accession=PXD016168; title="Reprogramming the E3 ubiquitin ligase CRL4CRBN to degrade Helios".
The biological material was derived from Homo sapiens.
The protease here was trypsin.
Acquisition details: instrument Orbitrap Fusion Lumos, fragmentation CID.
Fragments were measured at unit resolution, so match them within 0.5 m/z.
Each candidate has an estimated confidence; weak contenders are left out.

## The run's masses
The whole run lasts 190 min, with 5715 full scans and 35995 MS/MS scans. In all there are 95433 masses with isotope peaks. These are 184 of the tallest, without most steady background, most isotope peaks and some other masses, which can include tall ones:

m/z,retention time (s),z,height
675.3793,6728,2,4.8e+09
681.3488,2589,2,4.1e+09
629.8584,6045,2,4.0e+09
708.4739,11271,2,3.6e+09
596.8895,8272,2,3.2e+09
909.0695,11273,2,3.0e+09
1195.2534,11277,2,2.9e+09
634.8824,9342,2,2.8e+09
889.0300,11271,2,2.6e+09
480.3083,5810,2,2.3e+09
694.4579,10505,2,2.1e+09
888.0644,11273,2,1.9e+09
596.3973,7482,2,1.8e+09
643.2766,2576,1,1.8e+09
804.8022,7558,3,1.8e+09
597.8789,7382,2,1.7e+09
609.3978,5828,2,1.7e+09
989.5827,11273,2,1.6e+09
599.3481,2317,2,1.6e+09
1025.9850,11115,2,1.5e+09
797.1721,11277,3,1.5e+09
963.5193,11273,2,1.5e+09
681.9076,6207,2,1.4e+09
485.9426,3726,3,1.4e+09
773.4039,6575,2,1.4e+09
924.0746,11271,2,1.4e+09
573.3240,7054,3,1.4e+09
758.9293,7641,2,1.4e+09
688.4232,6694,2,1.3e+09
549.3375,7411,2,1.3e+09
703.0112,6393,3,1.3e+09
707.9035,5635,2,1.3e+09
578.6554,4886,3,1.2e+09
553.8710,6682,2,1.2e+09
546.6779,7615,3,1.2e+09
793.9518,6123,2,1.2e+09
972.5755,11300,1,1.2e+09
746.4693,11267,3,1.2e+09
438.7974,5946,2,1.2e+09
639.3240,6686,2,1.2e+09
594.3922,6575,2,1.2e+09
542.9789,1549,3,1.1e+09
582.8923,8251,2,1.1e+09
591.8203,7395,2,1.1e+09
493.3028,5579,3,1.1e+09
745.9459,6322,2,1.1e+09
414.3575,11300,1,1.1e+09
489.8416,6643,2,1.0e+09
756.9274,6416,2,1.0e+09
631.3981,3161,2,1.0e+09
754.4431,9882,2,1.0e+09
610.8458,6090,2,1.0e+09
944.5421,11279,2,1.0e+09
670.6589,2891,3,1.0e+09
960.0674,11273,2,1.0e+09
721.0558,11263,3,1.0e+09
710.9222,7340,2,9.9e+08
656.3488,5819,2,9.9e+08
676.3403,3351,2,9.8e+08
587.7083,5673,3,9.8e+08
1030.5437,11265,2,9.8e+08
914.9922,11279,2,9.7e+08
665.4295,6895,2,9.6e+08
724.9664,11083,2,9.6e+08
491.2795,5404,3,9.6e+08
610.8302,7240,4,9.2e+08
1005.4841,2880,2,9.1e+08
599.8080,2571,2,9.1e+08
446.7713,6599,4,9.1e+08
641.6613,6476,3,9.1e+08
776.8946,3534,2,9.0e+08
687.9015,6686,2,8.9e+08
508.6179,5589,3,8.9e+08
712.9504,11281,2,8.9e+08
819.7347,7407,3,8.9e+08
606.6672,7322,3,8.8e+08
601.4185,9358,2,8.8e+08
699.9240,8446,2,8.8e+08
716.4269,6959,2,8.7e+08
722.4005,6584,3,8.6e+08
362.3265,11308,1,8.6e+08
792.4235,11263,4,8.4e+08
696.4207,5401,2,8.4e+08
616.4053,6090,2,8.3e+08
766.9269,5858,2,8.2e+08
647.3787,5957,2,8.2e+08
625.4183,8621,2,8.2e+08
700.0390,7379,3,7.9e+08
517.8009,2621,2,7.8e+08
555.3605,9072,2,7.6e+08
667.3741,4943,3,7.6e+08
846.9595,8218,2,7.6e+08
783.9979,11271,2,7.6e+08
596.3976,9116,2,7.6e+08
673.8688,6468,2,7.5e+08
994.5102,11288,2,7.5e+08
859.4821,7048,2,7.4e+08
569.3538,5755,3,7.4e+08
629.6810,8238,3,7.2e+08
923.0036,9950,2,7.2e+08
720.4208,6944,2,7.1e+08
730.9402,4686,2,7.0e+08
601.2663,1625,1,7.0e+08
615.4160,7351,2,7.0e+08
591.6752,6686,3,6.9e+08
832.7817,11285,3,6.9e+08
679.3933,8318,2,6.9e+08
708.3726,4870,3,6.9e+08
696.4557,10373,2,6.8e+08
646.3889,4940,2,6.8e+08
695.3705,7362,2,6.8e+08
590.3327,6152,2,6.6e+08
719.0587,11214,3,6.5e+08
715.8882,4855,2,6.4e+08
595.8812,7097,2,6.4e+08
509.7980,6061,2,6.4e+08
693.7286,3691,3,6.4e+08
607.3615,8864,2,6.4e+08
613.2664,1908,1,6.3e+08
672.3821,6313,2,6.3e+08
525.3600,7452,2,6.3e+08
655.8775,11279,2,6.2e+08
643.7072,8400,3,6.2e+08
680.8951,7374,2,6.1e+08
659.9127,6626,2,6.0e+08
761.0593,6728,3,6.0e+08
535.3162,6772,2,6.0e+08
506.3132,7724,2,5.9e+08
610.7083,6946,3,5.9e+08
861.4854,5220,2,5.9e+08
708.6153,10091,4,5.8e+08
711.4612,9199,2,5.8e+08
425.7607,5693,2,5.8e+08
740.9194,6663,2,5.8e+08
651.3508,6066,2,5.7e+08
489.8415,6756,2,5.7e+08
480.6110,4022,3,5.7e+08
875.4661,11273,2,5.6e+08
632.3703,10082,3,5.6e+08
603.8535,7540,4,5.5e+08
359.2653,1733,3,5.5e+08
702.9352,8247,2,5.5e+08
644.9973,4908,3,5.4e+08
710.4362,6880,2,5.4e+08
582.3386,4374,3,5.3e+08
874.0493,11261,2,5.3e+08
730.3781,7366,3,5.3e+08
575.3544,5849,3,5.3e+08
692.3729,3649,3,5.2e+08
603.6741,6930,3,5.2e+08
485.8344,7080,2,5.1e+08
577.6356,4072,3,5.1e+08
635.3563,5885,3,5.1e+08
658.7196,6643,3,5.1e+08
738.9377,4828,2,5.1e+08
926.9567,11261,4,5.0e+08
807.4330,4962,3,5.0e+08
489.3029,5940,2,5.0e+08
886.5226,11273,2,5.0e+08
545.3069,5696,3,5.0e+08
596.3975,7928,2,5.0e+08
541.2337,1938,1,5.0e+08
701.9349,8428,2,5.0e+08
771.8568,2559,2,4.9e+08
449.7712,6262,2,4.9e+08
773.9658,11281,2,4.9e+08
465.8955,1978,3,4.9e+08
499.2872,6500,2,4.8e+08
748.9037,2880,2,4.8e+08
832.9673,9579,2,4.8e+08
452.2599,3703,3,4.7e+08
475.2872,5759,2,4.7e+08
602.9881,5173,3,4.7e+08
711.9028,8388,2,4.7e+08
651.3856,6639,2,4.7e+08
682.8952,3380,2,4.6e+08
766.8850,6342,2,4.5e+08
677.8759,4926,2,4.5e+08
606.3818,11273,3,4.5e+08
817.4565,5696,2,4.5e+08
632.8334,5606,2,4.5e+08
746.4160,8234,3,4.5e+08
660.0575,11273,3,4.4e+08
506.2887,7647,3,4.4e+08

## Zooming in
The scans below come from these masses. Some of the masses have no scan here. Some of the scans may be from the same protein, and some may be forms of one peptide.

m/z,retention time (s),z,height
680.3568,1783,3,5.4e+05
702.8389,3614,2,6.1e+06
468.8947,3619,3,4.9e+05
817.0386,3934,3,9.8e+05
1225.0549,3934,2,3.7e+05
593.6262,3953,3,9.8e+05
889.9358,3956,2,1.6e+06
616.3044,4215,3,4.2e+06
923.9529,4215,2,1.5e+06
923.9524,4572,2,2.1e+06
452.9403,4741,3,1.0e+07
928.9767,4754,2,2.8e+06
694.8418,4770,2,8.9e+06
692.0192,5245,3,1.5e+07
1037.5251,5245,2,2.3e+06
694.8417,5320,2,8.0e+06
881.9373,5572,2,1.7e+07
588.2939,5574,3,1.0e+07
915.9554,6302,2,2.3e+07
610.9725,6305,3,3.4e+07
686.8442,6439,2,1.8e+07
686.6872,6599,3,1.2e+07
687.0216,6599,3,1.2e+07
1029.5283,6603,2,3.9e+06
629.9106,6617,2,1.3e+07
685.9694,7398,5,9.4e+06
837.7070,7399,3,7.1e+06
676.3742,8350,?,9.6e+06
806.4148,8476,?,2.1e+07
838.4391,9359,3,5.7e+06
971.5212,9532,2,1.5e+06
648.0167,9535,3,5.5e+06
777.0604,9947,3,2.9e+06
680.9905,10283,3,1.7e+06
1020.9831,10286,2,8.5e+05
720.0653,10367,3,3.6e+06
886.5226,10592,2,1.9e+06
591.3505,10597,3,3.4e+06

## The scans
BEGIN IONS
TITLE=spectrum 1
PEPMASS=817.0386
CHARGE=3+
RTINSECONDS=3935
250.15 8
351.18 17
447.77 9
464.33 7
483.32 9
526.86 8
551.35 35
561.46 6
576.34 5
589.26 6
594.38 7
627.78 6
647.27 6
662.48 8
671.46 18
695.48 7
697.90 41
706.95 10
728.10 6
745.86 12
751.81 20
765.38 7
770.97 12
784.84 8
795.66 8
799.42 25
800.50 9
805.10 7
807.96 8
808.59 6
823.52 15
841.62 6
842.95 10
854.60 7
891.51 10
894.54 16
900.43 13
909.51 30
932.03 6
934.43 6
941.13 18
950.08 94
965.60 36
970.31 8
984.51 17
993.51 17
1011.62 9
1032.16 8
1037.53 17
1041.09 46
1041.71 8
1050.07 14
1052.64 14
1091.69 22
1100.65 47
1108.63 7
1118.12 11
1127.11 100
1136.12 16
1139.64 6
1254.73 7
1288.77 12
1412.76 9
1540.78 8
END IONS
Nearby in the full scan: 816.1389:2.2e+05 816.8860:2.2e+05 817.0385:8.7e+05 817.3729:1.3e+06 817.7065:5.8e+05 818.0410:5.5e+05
Sequences that fit:
* (tmt)-GGSYTQAASSDSAQGSDVSLTAC(cam) - 99%
From: HLA class I histocompatibility antigen, A alpha chain (HLA-A, P04439)
Marked peaks:
mz,ion
250.15,y2
351.18,y3
464.33,y4
551.35,y5
765.38,y7
909.51,y9
1037.53,y10
1108.63,y11
594.38,b4
695.48,b5
823.52,b6
894.54,b7
447.77,b7^2
965.60,b8
483.32,b8^2
1052.64,b9
526.86,b9^2
1139.64,b10
1254.73,b11
671.46,b12^2
1412.76,b13
706.95,b13^2
1540.78,b14
770.97,b14^2
799.42,b15^2
842.95,b16^2
900.43,b17^2
950.08,b18^2
993.51,b19^2
1050.07,b20^2
1100.65,b21^2
1136.12,b22^2
805.10,y17-H2O^2
576.34,b4-H2O
662.48,b12-H2O^2
697.90,b13-H2O^2
941.13,b18-H2O^2
984.51,b19-H2O^2
1041.09,b20-H2O^2
1091.69,b21-H2O^2
1127.11,b22-H2O^2
891.51,y9-H2O or b17-H2O^2

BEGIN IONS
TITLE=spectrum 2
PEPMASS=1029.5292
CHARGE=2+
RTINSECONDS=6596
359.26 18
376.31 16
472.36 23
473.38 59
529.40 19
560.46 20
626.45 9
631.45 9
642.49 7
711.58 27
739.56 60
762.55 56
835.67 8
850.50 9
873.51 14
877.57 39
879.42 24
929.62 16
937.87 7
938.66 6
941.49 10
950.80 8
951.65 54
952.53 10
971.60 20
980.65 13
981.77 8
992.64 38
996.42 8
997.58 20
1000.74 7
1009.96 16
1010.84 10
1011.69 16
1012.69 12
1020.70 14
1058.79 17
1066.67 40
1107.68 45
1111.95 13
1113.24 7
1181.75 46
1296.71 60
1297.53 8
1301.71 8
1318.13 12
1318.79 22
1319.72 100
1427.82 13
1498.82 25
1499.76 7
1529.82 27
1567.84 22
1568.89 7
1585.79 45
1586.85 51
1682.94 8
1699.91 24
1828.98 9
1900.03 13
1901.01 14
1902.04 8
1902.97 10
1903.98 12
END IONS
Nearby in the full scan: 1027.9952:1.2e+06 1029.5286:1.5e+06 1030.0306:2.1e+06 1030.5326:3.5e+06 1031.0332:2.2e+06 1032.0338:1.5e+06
Sequences that fit:
* (tmt)-ELGPLPDDDDMASPK(tmt) - 99%
From: Protein polybromo-1 (PBRM1, Q86U86)
Marked peaks:
mz,ion
376.31,y1
473.38,y2
560.46,y3
631.45,y4
762.55,y5
877.57,y6
992.64,y7
1107.68,y8
1319.72,y10
1529.82,y12
1586.85,y13
1699.91,y14
850.50,y14^2
359.26,b1
472.36,b2
529.40,b3
626.45,b4
739.56,b5
951.65,b7
1066.67,b8
1181.75,b9
1296.71,b10
1427.82,b11
1498.82,b12
1585.79,b13
1301.71,y10-H2O
1567.84,b13-H2O
711.58,a5
1020.70,parent-H2O^2
952.53,b7 13C
1297.53,b10 13C
1499.76,b12 13C

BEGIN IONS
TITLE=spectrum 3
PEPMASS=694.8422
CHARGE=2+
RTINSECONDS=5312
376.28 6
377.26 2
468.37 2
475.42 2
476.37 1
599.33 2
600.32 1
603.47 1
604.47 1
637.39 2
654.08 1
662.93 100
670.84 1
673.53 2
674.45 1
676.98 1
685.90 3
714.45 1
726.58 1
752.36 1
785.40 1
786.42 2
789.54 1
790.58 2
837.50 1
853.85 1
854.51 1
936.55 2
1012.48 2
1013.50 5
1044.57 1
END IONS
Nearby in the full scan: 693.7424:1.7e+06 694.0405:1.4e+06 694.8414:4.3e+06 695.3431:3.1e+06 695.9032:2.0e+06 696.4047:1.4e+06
Sequences that fit:
* (tmt)-DYESLVM(ox)MR - 50%
* (tmt)-DYESLVMM(ox)R - 35%
The peaks do not settle the modification site.
From: DnaJ homolog subfamily C member 17 (DNAJC17, Q9NVM6)
Marked peaks (first sequence):
mz,ion
936.55,b6
685.90,parent-H2O^2

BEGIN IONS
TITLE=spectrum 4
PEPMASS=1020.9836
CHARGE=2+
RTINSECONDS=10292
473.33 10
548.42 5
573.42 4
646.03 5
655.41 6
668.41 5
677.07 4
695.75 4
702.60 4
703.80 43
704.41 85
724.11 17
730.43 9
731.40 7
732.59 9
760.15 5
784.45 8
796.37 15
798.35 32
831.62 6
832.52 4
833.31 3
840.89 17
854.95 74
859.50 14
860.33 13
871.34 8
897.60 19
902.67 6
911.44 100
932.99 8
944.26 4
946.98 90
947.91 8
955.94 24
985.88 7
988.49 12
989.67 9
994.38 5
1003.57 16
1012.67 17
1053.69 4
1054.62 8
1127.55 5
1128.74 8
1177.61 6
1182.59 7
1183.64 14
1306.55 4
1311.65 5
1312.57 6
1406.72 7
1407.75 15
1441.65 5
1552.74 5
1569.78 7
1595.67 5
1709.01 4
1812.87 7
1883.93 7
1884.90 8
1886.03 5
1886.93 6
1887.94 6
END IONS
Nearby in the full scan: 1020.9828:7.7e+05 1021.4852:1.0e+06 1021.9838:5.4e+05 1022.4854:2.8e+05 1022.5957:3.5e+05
Sequences that fit:
* (tmt)-GGEQEEERFDGMLLAM - 99%
From: Nuclear migration protein nudC (NUDC, Q9Y266)
Marked peaks:
mz,ion
897.60,y8
1053.69,y9
1182.59,y10
1311.65,y11
473.33,b3
730.43,b5
859.50,b6
988.49,b7
1406.72,b10
703.80,b10^2
732.59,b11^2
798.35,b12^2
1127.55,b8-NH3
573.42,a4
989.67,b7 13C

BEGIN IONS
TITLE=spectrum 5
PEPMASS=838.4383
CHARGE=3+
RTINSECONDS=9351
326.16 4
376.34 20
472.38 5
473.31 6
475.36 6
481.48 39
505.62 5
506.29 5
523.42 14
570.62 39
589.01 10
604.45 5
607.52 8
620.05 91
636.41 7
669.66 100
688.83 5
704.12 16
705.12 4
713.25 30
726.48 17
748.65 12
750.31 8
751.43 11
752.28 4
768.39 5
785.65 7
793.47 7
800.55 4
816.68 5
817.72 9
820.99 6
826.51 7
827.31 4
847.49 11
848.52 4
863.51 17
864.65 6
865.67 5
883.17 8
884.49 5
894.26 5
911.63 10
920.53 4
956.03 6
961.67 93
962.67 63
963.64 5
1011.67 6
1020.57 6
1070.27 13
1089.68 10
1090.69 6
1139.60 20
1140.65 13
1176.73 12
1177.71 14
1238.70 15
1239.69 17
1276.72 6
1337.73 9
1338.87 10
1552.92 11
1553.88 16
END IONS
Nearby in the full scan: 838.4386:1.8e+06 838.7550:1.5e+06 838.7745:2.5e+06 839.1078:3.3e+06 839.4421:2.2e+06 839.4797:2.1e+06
Sequences that fit:
* (tmt)-NQPDYYEVVSQPIDLM(ox)K(tmt) - 99%
From: Protein polybromo-1 (PBRM1, Q86U86)
Marked peaks:
mz,ion
376.34,y1
523.42,y2
636.41,y3
751.43,y4
961.67,y6
481.48,y6^2
1089.68,y7
1176.73,y8
589.01,y8^2
472.38,b2
847.49,b5
1139.60,b7
570.62,b7^2
1238.70,b8
620.05,b8^2
1337.73,b9
669.66,b9^2
713.25,b10^2
1552.92,b11
704.12,b10-H2O^2
752.28,y4 13C
848.52,b5 13C
962.67,y6 13C
1090.69,y7 13C
1140.65,b7 13C

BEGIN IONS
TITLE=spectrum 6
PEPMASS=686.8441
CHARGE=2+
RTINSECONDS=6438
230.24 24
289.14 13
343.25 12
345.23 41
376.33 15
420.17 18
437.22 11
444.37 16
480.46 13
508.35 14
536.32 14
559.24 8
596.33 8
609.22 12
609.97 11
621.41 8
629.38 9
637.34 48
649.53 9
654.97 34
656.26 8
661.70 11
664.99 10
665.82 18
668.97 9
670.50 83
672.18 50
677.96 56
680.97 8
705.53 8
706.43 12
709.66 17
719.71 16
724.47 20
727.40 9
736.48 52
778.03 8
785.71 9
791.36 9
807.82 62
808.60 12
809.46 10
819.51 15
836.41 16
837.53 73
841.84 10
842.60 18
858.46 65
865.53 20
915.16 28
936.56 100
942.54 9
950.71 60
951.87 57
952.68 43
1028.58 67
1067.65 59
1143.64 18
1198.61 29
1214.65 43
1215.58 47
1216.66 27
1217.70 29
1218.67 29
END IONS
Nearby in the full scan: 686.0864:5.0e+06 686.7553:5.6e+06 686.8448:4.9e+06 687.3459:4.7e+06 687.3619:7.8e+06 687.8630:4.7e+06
Sequences that fit:
* (tmt)-DYESLVMMR - 99%
From: DnaJ homolog subfamily C member 17 (DNAJC17, Q9NVM6)
Marked peaks:
mz,ion
437.22,y3
536.32,y4
649.53,y5
736.48,y6
865.53,y7
1028.58,y8
345.23,b1
508.35,b2
637.34,b3
724.47,b4
837.53,b5
936.56,b6
1067.65,b7
1198.61,b8
706.43,b4-H2O
819.51,b5-H2O
480.46,a2
677.96,parent-H2O^2

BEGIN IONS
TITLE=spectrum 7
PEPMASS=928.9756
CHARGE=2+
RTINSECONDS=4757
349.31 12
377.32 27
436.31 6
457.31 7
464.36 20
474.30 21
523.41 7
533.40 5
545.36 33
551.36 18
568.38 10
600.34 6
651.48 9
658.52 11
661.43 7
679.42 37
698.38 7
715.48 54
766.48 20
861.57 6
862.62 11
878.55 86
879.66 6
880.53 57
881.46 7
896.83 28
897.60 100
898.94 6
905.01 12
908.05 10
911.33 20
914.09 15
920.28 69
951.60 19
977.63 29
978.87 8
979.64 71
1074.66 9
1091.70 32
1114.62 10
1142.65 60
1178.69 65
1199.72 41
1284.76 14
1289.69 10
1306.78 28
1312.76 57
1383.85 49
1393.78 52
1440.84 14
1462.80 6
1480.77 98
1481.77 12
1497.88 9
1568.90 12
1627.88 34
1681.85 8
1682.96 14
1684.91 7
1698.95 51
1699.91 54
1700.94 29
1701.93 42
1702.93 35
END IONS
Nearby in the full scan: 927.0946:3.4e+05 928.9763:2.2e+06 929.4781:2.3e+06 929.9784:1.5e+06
Sequences that fit:
* (tmt)-FSSQSNVYGLAGGAGGR - 99%
From: KICSTOR complex protein kaptin (KPTN, Q9Y664)
Marked peaks:
mz,ion
474.30,y6
545.36,y7
658.52,y8
715.48,y9
878.55,y10
977.63,y11
1091.70,y12
1178.69,y13
1306.78,y14
1393.78,y15
1480.77,y16
377.32,b1
464.36,b2
551.36,b3
679.42,b4
766.48,b5
880.53,b6
979.64,b7
1142.65,b8
1199.72,b9
1312.76,b10
1383.85,b11
1440.84,b12
1497.88,b13
1568.90,b14
1682.96,b16
457.31,y6-NH3
698.38,y9-NH3
861.57,y10-NH3
1074.66,y12-NH3
1289.69,y14-NH3
1462.80,y16-H2O
533.40,b3-H2O
661.43,b4-H2O
862.62,b6-H2O
349.31,a1
436.31,a2
523.41,a3
651.48,a4
951.60,a7
1114.62,a8
1284.76,a10
920.28,parent-H2O^2
879.66,y10 13C
881.46,b6 13C
1481.77,y16 13C

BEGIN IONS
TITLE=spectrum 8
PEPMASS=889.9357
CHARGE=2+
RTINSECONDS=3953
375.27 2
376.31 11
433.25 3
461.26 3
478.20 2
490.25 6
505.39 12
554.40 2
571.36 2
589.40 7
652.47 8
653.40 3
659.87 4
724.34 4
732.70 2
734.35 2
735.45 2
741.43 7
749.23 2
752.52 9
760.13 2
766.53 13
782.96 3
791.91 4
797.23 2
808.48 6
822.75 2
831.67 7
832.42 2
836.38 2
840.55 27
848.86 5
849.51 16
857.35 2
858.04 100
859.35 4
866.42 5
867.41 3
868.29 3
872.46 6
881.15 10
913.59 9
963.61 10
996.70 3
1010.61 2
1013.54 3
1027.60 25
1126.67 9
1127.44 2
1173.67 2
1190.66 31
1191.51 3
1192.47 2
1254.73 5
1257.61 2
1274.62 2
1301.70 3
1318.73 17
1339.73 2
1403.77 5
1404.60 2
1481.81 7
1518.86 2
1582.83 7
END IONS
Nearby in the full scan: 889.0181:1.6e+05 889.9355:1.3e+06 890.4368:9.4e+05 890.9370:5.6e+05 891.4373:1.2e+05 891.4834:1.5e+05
Sequences that fit:
* VPTYQYNM(ox)NFEK(tmt) - 99%
From: Caspase-7 (CASP7, P55210)
Marked peaks:
mz,ion
376.31,y1
505.39,y2
652.47,y3
766.53,y4
913.59,y5
1027.60,y6
1190.66,y7
1318.73,y8
659.87,y8^2
1481.81,y9
741.43,y9^2
1582.83,y10
791.91,y10^2
840.55,y11^2
461.26,b4
589.40,b5
752.52,b6
866.42,b7
1013.54,b8
1274.62,b10
1403.77,b11
1301.70,y8-NH3
782.96,y10-H2O^2
571.36,b5-H2O
849.51,b7-NH3
1257.61,b10-NH3
433.25,a4
881.15,parent-H2O^2
653.40,y3 13C
867.41,b7 13C
1191.51,y7 13C
1404.60,b11 13C

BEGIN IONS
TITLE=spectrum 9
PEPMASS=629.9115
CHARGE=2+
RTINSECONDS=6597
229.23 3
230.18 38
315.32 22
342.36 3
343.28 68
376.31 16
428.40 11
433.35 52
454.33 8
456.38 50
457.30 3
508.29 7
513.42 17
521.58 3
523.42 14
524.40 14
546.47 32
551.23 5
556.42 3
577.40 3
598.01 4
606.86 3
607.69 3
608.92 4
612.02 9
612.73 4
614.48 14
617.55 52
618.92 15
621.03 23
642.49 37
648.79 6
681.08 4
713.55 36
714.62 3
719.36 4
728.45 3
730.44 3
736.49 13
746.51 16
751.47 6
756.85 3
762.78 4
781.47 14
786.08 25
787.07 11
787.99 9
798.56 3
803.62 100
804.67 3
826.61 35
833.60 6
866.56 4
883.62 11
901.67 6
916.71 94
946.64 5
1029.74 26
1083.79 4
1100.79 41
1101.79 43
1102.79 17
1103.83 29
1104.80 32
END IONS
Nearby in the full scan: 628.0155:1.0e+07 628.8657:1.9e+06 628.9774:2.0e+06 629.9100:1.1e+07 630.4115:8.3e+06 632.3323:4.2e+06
Sequences that fit:
* (tmt)-LIGEALGK(tmt) - 99%
From: Centrosomal protein of 192 kDa (CEP192, Q8TEP8)
Marked peaks:
mz,ion
376.31,y1
433.35,y2
546.47,y3
617.55,y4
746.51,y5
803.62,y6
916.71,y7
343.28,b1
456.38,b2
513.42,b3
642.49,b4
713.55,b5
826.61,b6
883.62,b7
728.45,y5-H2O
315.32,a1
428.40,a2
614.48,a4
798.56,a6
621.03,parent-H2O^2
457.30,b2 13C
714.62,b5 13C
804.67,y6 13C

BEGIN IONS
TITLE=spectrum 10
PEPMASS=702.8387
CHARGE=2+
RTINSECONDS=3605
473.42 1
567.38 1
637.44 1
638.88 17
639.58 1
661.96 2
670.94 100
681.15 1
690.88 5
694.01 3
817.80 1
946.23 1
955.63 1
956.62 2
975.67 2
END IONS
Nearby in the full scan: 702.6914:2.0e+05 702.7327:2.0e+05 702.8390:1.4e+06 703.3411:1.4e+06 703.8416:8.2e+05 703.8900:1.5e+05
Sequences that fit:
* (tmt)-DYESLVM(ox)M(ox)R - 90%
From: DnaJ homolog subfamily C member 17 (DNAJC17, Q9NVM6)
Marked peaks:
mz,ion
694.01,parent-H2O^2

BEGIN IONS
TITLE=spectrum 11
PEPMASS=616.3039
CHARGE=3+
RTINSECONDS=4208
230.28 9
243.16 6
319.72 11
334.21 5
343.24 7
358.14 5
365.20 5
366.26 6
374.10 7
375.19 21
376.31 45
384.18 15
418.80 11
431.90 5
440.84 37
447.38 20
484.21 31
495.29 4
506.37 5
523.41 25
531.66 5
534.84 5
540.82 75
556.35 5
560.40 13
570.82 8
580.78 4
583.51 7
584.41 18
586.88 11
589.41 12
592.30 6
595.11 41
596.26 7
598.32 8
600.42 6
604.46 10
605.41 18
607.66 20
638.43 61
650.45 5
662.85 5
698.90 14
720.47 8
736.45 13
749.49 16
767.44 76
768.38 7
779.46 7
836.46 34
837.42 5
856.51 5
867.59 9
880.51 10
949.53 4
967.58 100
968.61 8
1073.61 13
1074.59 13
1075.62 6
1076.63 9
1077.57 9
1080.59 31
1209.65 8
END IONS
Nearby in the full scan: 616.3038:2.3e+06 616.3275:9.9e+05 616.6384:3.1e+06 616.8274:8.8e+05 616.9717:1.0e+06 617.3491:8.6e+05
Sequences that fit:
* (tmt)-YAGEEGMIEDM(ox)K(tmt) - 99%
From: Protein polybromo-1 (PBRM1, Q86U86)
Marked peaks:
mz,ion
376.31,y1
523.41,y2
638.43,y3
319.72,y3^2
767.44,y4
384.18,y4^2
880.51,y5
440.84,y5^2
534.84,y7^2
650.45,b4
779.46,b5
836.46,b6
418.80,b6^2
967.58,b7
484.21,b7^2
1080.59,b8
540.82,b8^2
1209.65,b9
605.41,b9^2
662.85,b10^2
736.45,b11^2
749.49,y4-H2O
949.53,b7-H2O
768.38,y4 13C
837.42,b6 13C
968.61,b7 13C

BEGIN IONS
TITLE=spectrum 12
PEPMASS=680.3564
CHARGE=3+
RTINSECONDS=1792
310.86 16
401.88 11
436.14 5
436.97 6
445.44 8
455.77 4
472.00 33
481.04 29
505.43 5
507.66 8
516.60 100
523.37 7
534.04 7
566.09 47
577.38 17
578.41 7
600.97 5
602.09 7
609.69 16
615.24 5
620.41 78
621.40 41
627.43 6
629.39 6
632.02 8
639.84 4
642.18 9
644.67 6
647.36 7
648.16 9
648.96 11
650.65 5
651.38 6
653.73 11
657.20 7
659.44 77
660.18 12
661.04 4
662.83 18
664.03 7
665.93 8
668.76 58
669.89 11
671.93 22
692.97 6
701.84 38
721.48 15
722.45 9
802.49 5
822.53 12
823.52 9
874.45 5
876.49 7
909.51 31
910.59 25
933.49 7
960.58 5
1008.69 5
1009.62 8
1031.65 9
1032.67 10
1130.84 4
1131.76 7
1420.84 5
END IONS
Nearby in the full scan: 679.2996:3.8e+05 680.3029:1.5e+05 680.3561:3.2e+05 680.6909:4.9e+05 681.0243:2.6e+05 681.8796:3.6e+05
Sequences that fit:
* (tmt)-LSM(ox)PQSAAVSTTPPHNR - 99%
From: Ral GTPase-activating protein subunit beta (RALGAPB, Q86X10)
Marked peaks:
mz,ion
523.37,y4
620.41,y5
310.86,y5^2
721.48,y6
822.53,y7
909.51,y8
1008.69,y9
577.38,b3
802.49,b5
401.88,b5^2
960.58,b7
481.04,b7^2
1031.65,b8
516.60,b8^2
566.09,b9^2
609.69,b10^2
660.18,b11^2
578.41,b3 13C
621.40,y5 13C
722.45,y6 13C

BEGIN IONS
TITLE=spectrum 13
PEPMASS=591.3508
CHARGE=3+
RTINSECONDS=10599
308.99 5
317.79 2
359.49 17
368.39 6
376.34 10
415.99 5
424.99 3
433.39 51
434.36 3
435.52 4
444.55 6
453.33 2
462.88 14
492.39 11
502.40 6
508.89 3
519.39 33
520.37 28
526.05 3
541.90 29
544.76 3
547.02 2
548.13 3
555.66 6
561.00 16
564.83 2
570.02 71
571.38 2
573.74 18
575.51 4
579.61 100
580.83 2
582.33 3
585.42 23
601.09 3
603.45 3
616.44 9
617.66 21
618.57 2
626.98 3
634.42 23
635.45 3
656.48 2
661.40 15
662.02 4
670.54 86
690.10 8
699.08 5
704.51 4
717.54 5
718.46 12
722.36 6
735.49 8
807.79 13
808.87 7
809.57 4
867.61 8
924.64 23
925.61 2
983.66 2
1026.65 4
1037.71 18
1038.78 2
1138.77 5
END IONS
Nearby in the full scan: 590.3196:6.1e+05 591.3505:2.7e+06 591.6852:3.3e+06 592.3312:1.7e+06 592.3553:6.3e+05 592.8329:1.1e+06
Sequences that fit:
* (tmt)-LIFTYGLTNSGK(tmt) - 99%
From: Kinesin-like protein KIF20B (KIF20B, Q96Q89)
Marked peaks:
mz,ion
376.34,y1
433.39,y2
520.37,y3
634.42,y4
317.79,y4^2
735.49,y5
424.99,y6^2
453.33,y7^2
603.45,b3
704.51,b4
867.61,b5
924.64,b6
462.88,b6^2
1037.71,b7
519.39,b7^2
1138.77,b8
570.02,b8^2
626.98,b9^2
670.54,b10^2
699.08,b11^2
502.40,y3-H2O
616.44,y4-H2O
717.54,y5-H2O
718.46,y5-NH3
561.00,b8-H2O^2
661.40,b10-H2O^2
575.51,a3
434.36,y2 13C
635.45,y4 13C
925.61,b6 13C
1038.78,b7 13C

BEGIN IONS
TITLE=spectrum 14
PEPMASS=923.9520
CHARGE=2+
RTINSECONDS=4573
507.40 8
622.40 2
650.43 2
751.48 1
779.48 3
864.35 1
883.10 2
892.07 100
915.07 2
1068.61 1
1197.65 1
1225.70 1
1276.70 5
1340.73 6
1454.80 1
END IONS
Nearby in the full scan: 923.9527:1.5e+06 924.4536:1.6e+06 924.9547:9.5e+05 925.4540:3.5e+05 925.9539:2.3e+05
Sequences that fit:
* (tmt)-YAGEEGM(ox)IEDMK(tmt) - 99%
From: Protein polybromo-1 (PBRM1, Q86U86)
Marked peaks:
mz,ion
507.40,y2
650.43,b4
779.48,b5
1225.70,b9
1340.73,b10
915.07,parent-H2O^2

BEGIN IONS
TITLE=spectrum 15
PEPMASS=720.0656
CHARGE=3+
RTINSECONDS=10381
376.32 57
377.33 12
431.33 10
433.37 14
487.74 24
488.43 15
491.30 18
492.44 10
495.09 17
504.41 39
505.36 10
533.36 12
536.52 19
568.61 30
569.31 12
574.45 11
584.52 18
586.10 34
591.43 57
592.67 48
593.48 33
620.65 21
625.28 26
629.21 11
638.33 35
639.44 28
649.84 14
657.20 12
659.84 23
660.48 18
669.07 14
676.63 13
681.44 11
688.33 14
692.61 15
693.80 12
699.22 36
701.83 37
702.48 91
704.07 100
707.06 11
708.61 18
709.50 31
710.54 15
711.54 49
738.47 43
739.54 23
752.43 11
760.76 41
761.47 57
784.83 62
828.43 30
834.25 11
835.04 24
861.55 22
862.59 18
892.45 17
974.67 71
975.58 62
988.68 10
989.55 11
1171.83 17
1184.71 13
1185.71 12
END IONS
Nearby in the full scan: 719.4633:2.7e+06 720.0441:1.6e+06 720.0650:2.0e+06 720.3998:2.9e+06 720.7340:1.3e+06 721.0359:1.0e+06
Sequences that fit:
* (tmt)-STDTLNLPVSYFSQK(tmt) - 99%
From: Jerky protein homolog-like (JRKL, Q9Y4A0)
Marked peaks:
mz,ion
376.32,y1
504.41,y2
591.43,y3
738.47,y4
988.68,y6
1184.71,y8
533.36,b3
861.55,b6
974.67,b7
487.74,b7^2
536.52,b8^2
586.10,b9^2
784.83,b12^2
377.33,y1 13C
739.54,y4 13C
1185.71,y8 13C

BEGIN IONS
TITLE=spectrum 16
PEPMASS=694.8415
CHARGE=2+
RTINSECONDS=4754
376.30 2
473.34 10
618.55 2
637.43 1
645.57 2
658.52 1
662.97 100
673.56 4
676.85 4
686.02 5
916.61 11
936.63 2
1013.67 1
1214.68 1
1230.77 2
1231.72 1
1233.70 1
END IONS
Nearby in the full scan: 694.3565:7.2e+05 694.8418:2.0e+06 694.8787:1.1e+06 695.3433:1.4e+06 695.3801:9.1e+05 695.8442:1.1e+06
Relative to scan 6, the neutral mass is about 15.99 Da heavier. Recurring here: that scan's b3 and b6. Moved by the same mass: scan 6's b8 to 1214.68.
Sequences that fit:
* (tmt)-DYESLVM(ox)MR - 50%
* (tmt)-DYESLVMM(ox)R - 35%
The peaks do not settle the modification site.
From: DnaJ homolog subfamily C member 17 (DNAJC17, Q9NVM6)
Marked peaks (first sequence):
mz,ion
637.43,b3
936.63,b6
1214.68,b8
686.02,parent-H2O^2

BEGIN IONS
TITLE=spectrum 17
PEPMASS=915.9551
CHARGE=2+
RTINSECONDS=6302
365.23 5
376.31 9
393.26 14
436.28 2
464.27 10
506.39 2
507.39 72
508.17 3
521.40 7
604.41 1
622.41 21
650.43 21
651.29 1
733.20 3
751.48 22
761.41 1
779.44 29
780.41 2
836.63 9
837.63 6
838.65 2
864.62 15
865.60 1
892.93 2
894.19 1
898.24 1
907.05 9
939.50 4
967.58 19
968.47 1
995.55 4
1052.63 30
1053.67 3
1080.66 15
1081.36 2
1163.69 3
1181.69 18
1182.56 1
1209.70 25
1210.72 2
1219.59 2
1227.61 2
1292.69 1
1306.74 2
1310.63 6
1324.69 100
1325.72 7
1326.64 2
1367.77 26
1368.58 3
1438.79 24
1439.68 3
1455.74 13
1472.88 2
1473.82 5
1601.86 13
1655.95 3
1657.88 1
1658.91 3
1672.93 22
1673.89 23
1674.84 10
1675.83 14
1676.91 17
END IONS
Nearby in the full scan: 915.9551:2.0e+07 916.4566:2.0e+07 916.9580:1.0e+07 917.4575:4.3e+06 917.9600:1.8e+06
Relative to scan 14, the neutral mass is about 15.99 Da lighter. Recurring here: scan 14's b4, b5 and y2. Moved by the same mass: scan 14's b9 to 1209.70, b10 to 1324.69.
Sequences that fit:
* (tmt)-YAGEEGMIEDMK(tmt) - 99%
From: Protein polybromo-1 (PBRM1, Q86U86)
Marked peaks:
mz,ion
376.31,y1
507.39,y2
622.41,y3
751.48,y4
864.62,y5
995.55,y6
1052.63,y7
1181.69,y8
1310.63,y9
1367.77,y10
1438.79,y11
393.26,b1
464.27,b2
521.40,b3
650.43,b4
779.44,b5
836.63,b6
967.58,b7
1080.66,b8
1209.70,b9
1324.69,b10
1455.74,b11
1163.69,y8-H2O
1292.69,y9-H2O
761.41,b5-H2O
1306.74,b10-H2O
365.23,a1
939.50,a7
907.05,parent-H2O^2
651.29,b4 13C
780.41,b5 13C
865.60,y5 13C
968.47,b7 13C
1053.67,y7 13C
1182.56,y8 13C
1210.72,b9 13C
1325.72,b10 13C
1368.58,y10 13C
1439.68,y11 13C

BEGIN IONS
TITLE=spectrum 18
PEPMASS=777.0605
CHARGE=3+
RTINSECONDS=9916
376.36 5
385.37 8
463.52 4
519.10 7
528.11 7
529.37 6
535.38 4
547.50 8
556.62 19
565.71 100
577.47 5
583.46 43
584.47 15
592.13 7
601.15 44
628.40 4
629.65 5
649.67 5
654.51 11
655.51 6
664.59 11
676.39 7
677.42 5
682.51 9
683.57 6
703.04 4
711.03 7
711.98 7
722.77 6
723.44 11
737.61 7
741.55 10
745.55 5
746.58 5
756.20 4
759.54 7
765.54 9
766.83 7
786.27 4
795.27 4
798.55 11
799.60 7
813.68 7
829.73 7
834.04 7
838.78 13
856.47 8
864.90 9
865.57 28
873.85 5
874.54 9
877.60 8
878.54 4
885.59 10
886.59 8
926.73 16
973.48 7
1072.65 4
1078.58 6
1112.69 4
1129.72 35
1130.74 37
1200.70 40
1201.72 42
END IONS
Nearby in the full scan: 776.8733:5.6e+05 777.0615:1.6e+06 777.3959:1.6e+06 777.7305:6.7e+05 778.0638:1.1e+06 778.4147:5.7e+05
Sequences that fit:
* (tmt)-ASFFSSSEGAPFSGSAPTPLR - 99%
From: Transcription factor Gibbin (AHDC1, Q5TGY3)
Marked peaks:
mz,ion
385.37,y3
583.46,y5
654.51,y6
741.55,y7
798.55,y8
885.59,y9
1129.72,y11
565.71,y11^2
629.65,y13^2
737.61,y15^2
535.38,b3
682.51,b4
856.47,b6
1072.65,b8
838.78,b15^2
601.15,y12^2 or b10^2
1200.70,y12 or b10
584.47,y5 13C

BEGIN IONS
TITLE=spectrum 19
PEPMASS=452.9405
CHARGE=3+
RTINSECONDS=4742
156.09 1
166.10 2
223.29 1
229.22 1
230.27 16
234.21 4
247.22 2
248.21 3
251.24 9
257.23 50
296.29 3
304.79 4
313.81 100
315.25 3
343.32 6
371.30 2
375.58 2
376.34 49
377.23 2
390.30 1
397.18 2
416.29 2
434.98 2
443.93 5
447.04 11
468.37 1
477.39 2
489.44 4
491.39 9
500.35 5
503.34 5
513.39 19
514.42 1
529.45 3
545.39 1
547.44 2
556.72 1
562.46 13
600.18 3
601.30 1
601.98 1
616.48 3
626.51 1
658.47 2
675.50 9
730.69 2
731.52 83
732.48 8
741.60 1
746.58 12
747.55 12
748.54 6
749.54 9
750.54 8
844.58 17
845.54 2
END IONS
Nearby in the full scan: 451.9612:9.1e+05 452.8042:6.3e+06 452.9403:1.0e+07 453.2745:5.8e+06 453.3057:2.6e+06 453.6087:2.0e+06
Sequences that fit:
* (tmt)-C(cam)LLDIHK(tmt) - 99%
From: Protein SHQ1 homolog (SHQ1, Q6PI26)
Marked peaks:
mz,ion
376.34,y1
513.39,y2
257.23,y2^2
313.81,y3^2
371.30,y4^2
503.34,b2
616.48,b3
731.52,b4
844.58,b5
491.39,b6^2
447.04,parent-H2O^3
377.23,y1 13C
514.42,y2 13C
732.48,b4 13C
845.54,b5 13C

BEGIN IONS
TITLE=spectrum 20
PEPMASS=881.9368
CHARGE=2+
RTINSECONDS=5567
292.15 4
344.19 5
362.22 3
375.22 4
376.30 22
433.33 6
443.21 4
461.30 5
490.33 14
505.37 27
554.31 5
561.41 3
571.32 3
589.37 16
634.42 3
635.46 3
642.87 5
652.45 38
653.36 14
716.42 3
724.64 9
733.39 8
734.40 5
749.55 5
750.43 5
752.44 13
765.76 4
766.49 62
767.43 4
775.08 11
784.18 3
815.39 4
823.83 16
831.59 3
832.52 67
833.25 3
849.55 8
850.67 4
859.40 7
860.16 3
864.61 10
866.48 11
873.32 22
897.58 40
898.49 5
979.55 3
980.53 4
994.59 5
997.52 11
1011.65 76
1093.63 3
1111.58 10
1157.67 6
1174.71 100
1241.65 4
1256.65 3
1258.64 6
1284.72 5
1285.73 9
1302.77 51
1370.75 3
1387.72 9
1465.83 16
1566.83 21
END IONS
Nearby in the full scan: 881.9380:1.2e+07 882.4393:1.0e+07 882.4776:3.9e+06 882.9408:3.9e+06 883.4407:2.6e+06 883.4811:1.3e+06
Against scan 8, the neutral mass is about 16.00 Da lighter. Recurring here: that scan's b4, b5, b6, b7, y1, y2, y3 and y4. Moved by the same mass: scan 8's b8 to 997.52, b10 to 1258.64, b11 to 1387.72, y5 to 897.58, y6 to 1011.65.
Sequences that fit:
* VPTYQYNMNFEK(tmt) - 99%
From: Caspase-7 (CASP7, P55210)
Marked peaks:
mz,ion
376.30,y1
505.37,y2
652.45,y3
766.49,y4
897.58,y5
1011.65,y6
1174.71,y7
1302.77,y8
1465.83,y9
733.39,y9^2
1566.83,y10
784.18,y10^2
832.52,y11^2
461.30,b4
589.37,b5
752.44,b6
866.48,b7
997.52,b8
1111.58,b9
1258.64,b10
1387.72,b11
634.42,y3-H2O
749.55,y4-NH3
994.59,y6-NH3
1157.67,y7-NH3
1284.72,y8-H2O
1285.73,y8-NH3
642.87,y8-H2O^2
724.64,y9-H2O^2
775.08,y10-H2O^2
443.21,b4-H2O
571.32,b5-H2O
849.55,b7-NH3
979.55,b8-H2O
980.53,b8-NH3
1093.63,b9-H2O
1241.65,b10-NH3
1370.75,b11-NH3
433.33,a4
561.41,a5
873.32,parent-H2O^2
653.36,y3 13C
767.43,y4 13C
850.67,b7-NH3 13C
898.49,y5 13C

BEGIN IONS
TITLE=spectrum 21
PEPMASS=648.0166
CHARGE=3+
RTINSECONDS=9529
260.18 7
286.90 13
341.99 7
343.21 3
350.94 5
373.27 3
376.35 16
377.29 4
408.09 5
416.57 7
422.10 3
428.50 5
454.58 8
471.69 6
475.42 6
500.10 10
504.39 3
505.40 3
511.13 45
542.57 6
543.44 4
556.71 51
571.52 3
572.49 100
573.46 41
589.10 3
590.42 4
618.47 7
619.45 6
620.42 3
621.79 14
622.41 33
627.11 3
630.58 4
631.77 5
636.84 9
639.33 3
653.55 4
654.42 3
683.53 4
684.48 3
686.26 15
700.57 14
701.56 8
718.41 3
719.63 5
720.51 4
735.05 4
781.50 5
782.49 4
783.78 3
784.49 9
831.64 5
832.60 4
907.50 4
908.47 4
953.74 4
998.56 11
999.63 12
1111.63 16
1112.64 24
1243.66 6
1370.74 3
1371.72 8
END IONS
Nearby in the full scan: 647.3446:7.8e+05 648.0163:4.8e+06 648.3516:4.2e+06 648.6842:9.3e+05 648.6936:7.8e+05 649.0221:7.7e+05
Sequences that fit:
* (tmt)-EFFQGC(cam)IMQPVK(tmt) - 99%
From: Kinesin-like protein KIF20B (KIF20B, Q96Q89)
Marked peaks:
mz,ion
376.35,y1
475.42,y2
572.49,y3
286.90,y3^2
700.57,y4
350.94,y4^2
831.64,y5
653.55,b3
781.50,b4
998.56,b6
500.10,b6^2
1111.63,b7
556.71,b7^2
621.79,b8^2
1370.74,b9
686.26,b9^2
683.53,y4-NH3
377.29,y1 13C
573.46,y3 13C
701.56,y4 13C

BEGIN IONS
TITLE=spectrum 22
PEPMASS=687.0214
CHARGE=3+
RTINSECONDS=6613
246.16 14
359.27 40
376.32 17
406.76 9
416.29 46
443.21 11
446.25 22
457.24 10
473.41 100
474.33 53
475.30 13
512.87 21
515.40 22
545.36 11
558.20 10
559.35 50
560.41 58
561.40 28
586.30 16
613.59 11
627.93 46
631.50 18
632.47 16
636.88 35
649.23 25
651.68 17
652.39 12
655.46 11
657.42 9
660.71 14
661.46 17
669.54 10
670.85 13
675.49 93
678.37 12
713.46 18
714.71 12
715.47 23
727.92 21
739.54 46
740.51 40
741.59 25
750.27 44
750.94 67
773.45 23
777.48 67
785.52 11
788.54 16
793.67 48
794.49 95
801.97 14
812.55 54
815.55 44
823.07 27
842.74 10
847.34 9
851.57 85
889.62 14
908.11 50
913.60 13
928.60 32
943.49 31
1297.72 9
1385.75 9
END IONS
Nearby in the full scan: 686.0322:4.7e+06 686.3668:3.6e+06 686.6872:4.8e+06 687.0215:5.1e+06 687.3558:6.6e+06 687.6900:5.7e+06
Sequences that fit:
* (tmt)-ELGPLPDDDDMASPK(tmt) at M+1 - 99%
From: Protein polybromo-1 (PBRM1, Q86U86)
Marked peaks:
mz,ion
376.32,y1
473.41,y2
560.41,y3
631.50,y4
660.71,y10^2
359.27,b1
739.54,b5
649.23,b10^2
714.71,b11^2
750.27,b12^2
793.67,b13^2
545.36,y8-H2O^2
561.40,y3 13C

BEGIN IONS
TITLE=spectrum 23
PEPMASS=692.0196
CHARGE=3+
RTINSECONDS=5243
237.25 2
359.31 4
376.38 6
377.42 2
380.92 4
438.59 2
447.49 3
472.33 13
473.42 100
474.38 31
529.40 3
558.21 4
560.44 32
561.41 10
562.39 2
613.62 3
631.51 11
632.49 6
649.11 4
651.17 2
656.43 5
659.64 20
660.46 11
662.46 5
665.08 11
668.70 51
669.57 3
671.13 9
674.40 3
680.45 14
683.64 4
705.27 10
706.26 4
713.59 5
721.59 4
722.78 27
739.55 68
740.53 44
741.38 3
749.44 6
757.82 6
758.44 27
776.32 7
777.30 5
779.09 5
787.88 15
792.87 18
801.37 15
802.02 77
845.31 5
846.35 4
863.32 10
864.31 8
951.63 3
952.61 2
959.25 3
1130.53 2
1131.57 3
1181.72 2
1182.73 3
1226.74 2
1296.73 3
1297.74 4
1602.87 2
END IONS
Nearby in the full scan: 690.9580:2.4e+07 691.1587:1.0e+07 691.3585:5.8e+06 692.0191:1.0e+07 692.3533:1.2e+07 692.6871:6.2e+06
Relative to scan 2, this peptide measures about 15.99 Da heavier. Shared peaks include that scan's b5, b7, b9, b10, y1, y2, y3 and y4. Moved by the same mass: that scan's y13 to 1602.87.
Sequences that fit:
* (tmt)-ELGPLPDDDDM(ox)ASPK(tmt) - 99%
From: Protein polybromo-1 (PBRM1, Q86U86)
Marked peaks:
mz,ion
376.38,y1
473.42,y2
560.44,y3
631.51,y4
447.49,y6^2
668.70,y10^2
1602.87,y13
802.02,y13^2
359.31,b1
472.33,b2
529.40,b3
739.55,b5
951.63,b7
1181.72,b9
1296.73,b10
649.11,b10^2
722.78,b11^2
801.37,b13^2
659.64,y10-H2O^2
721.59,b5-H2O
713.59,b11-H2O^2
377.42,y1 13C
474.38,y2 13C
561.41,y3 13C
632.49,y4 13C

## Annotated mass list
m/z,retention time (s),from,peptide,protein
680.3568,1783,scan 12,(tmt)-LSM(ox)PQSAAVSTTPPHNR,RALGAPB
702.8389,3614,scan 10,(tmt)-DYESLVM(ox)M(ox)R,DNAJC17
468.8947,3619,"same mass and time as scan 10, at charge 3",(tmt)-DYESLVM(ox)M(ox)R,DNAJC17
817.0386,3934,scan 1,(tmt)-GGSYTQAASSDSAQGSDVSLTAC(cam),HLA-A
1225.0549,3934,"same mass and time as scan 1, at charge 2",(tmt)-GGSYTQAASSDSAQGSDVSLTAC(cam),HLA-A
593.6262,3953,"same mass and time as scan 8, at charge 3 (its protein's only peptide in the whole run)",VPTYQYNM(ox)NFEK(tmt),CASP7 (rests on one peptide)
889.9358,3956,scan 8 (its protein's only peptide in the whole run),VPTYQYNM(ox)NFEK(tmt),CASP7 (rests on one peptide)
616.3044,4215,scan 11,(tmt)-YAGEEGMIEDM(ox)K(tmt),PBRM1
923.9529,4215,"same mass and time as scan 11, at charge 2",(tmt)-YAGEEGMIEDM(ox)K(tmt),PBRM1
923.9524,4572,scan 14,(tmt)-YAGEEGM(ox)IEDMK(tmt),PBRM1
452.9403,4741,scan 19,(tmt)-C(cam)LLDIHK(tmt),SHQ1
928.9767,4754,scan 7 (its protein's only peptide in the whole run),(tmt)-FSSQSNVYGLAGGAGGR,KPTN (rests on one peptide)
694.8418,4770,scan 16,(tmt)-DYESLVM(ox)MR (site uncertain),DNAJC17
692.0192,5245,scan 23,(tmt)-ELGPLPDDDDM(ox)ASPK(tmt),PBRM1
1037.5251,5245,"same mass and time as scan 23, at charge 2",(tmt)-ELGPLPDDDDM(ox)ASPK(tmt),PBRM1
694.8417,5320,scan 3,(tmt)-DYESLVM(ox)MR (site uncertain),DNAJC17
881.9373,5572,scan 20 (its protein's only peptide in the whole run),VPTYQYNMNFEK(tmt),CASP7 (rests on one peptide)
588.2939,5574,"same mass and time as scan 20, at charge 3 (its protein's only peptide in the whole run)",VPTYQYNMNFEK(tmt),CASP7 (rests on one peptide)
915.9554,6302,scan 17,(tmt)-YAGEEGMIEDMK(tmt),PBRM1
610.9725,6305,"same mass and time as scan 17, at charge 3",(tmt)-YAGEEGMIEDMK(tmt),PBRM1
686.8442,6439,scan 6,(tmt)-DYESLVMMR,DNAJC17
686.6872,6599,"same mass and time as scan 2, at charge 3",(tmt)-ELGPLPDDDDMASPK(tmt),PBRM1
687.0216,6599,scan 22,(tmt)-ELGPLPDDDDMASPK(tmt) at M+1,PBRM1
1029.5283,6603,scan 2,(tmt)-ELGPLPDDDDMASPK(tmt),PBRM1
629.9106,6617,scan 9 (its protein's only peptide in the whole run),(tmt)-LIGEALGK(tmt),CEP192 (rests on one peptide)
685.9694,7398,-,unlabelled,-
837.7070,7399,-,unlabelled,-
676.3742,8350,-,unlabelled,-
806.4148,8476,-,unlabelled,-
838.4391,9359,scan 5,(tmt)-NQPDYYEVVSQPIDLM(ox)K(tmt),PBRM1
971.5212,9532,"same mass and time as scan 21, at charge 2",(tmt)-EFFQGC(cam)IMQPVK(tmt),KIF20B
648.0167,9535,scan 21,(tmt)-EFFQGC(cam)IMQPVK(tmt),KIF20B
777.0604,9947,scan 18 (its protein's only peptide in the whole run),(tmt)-ASFFSSSEGAPFSGSAPTPLR,AHDC1 (rests on one peptide)
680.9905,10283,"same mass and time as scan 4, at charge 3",(tmt)-GGEQEEERFDGMLLAM,NUDC
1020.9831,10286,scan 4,(tmt)-GGEQEEERFDGMLLAM,NUDC
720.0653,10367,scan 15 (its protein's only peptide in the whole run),(tmt)-STDTLNLPVSYFSQK(tmt),JRKL (rests on one peptide)
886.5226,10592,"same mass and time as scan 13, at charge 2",(tmt)-LIFTYGLTNSGK(tmt),KIF20B
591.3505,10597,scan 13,(tmt)-LIFTYGLTNSGK(tmt),KIF20B

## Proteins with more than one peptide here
- Scans 2, 5, 11, 14, 17, 22 and 23: 3 peptides of Protein polybromo-1 (PBRM1, Q86U86). These scans cover residues 80-96, 580-591 and 624-638 of its 1689 residues.
- Scans 13 and 21: 2 peptides of Kinesin-like protein KIF20B (KIF20B, Q96Q89). These scans cover residues 127-138 and 147-158 of its 1820 residues.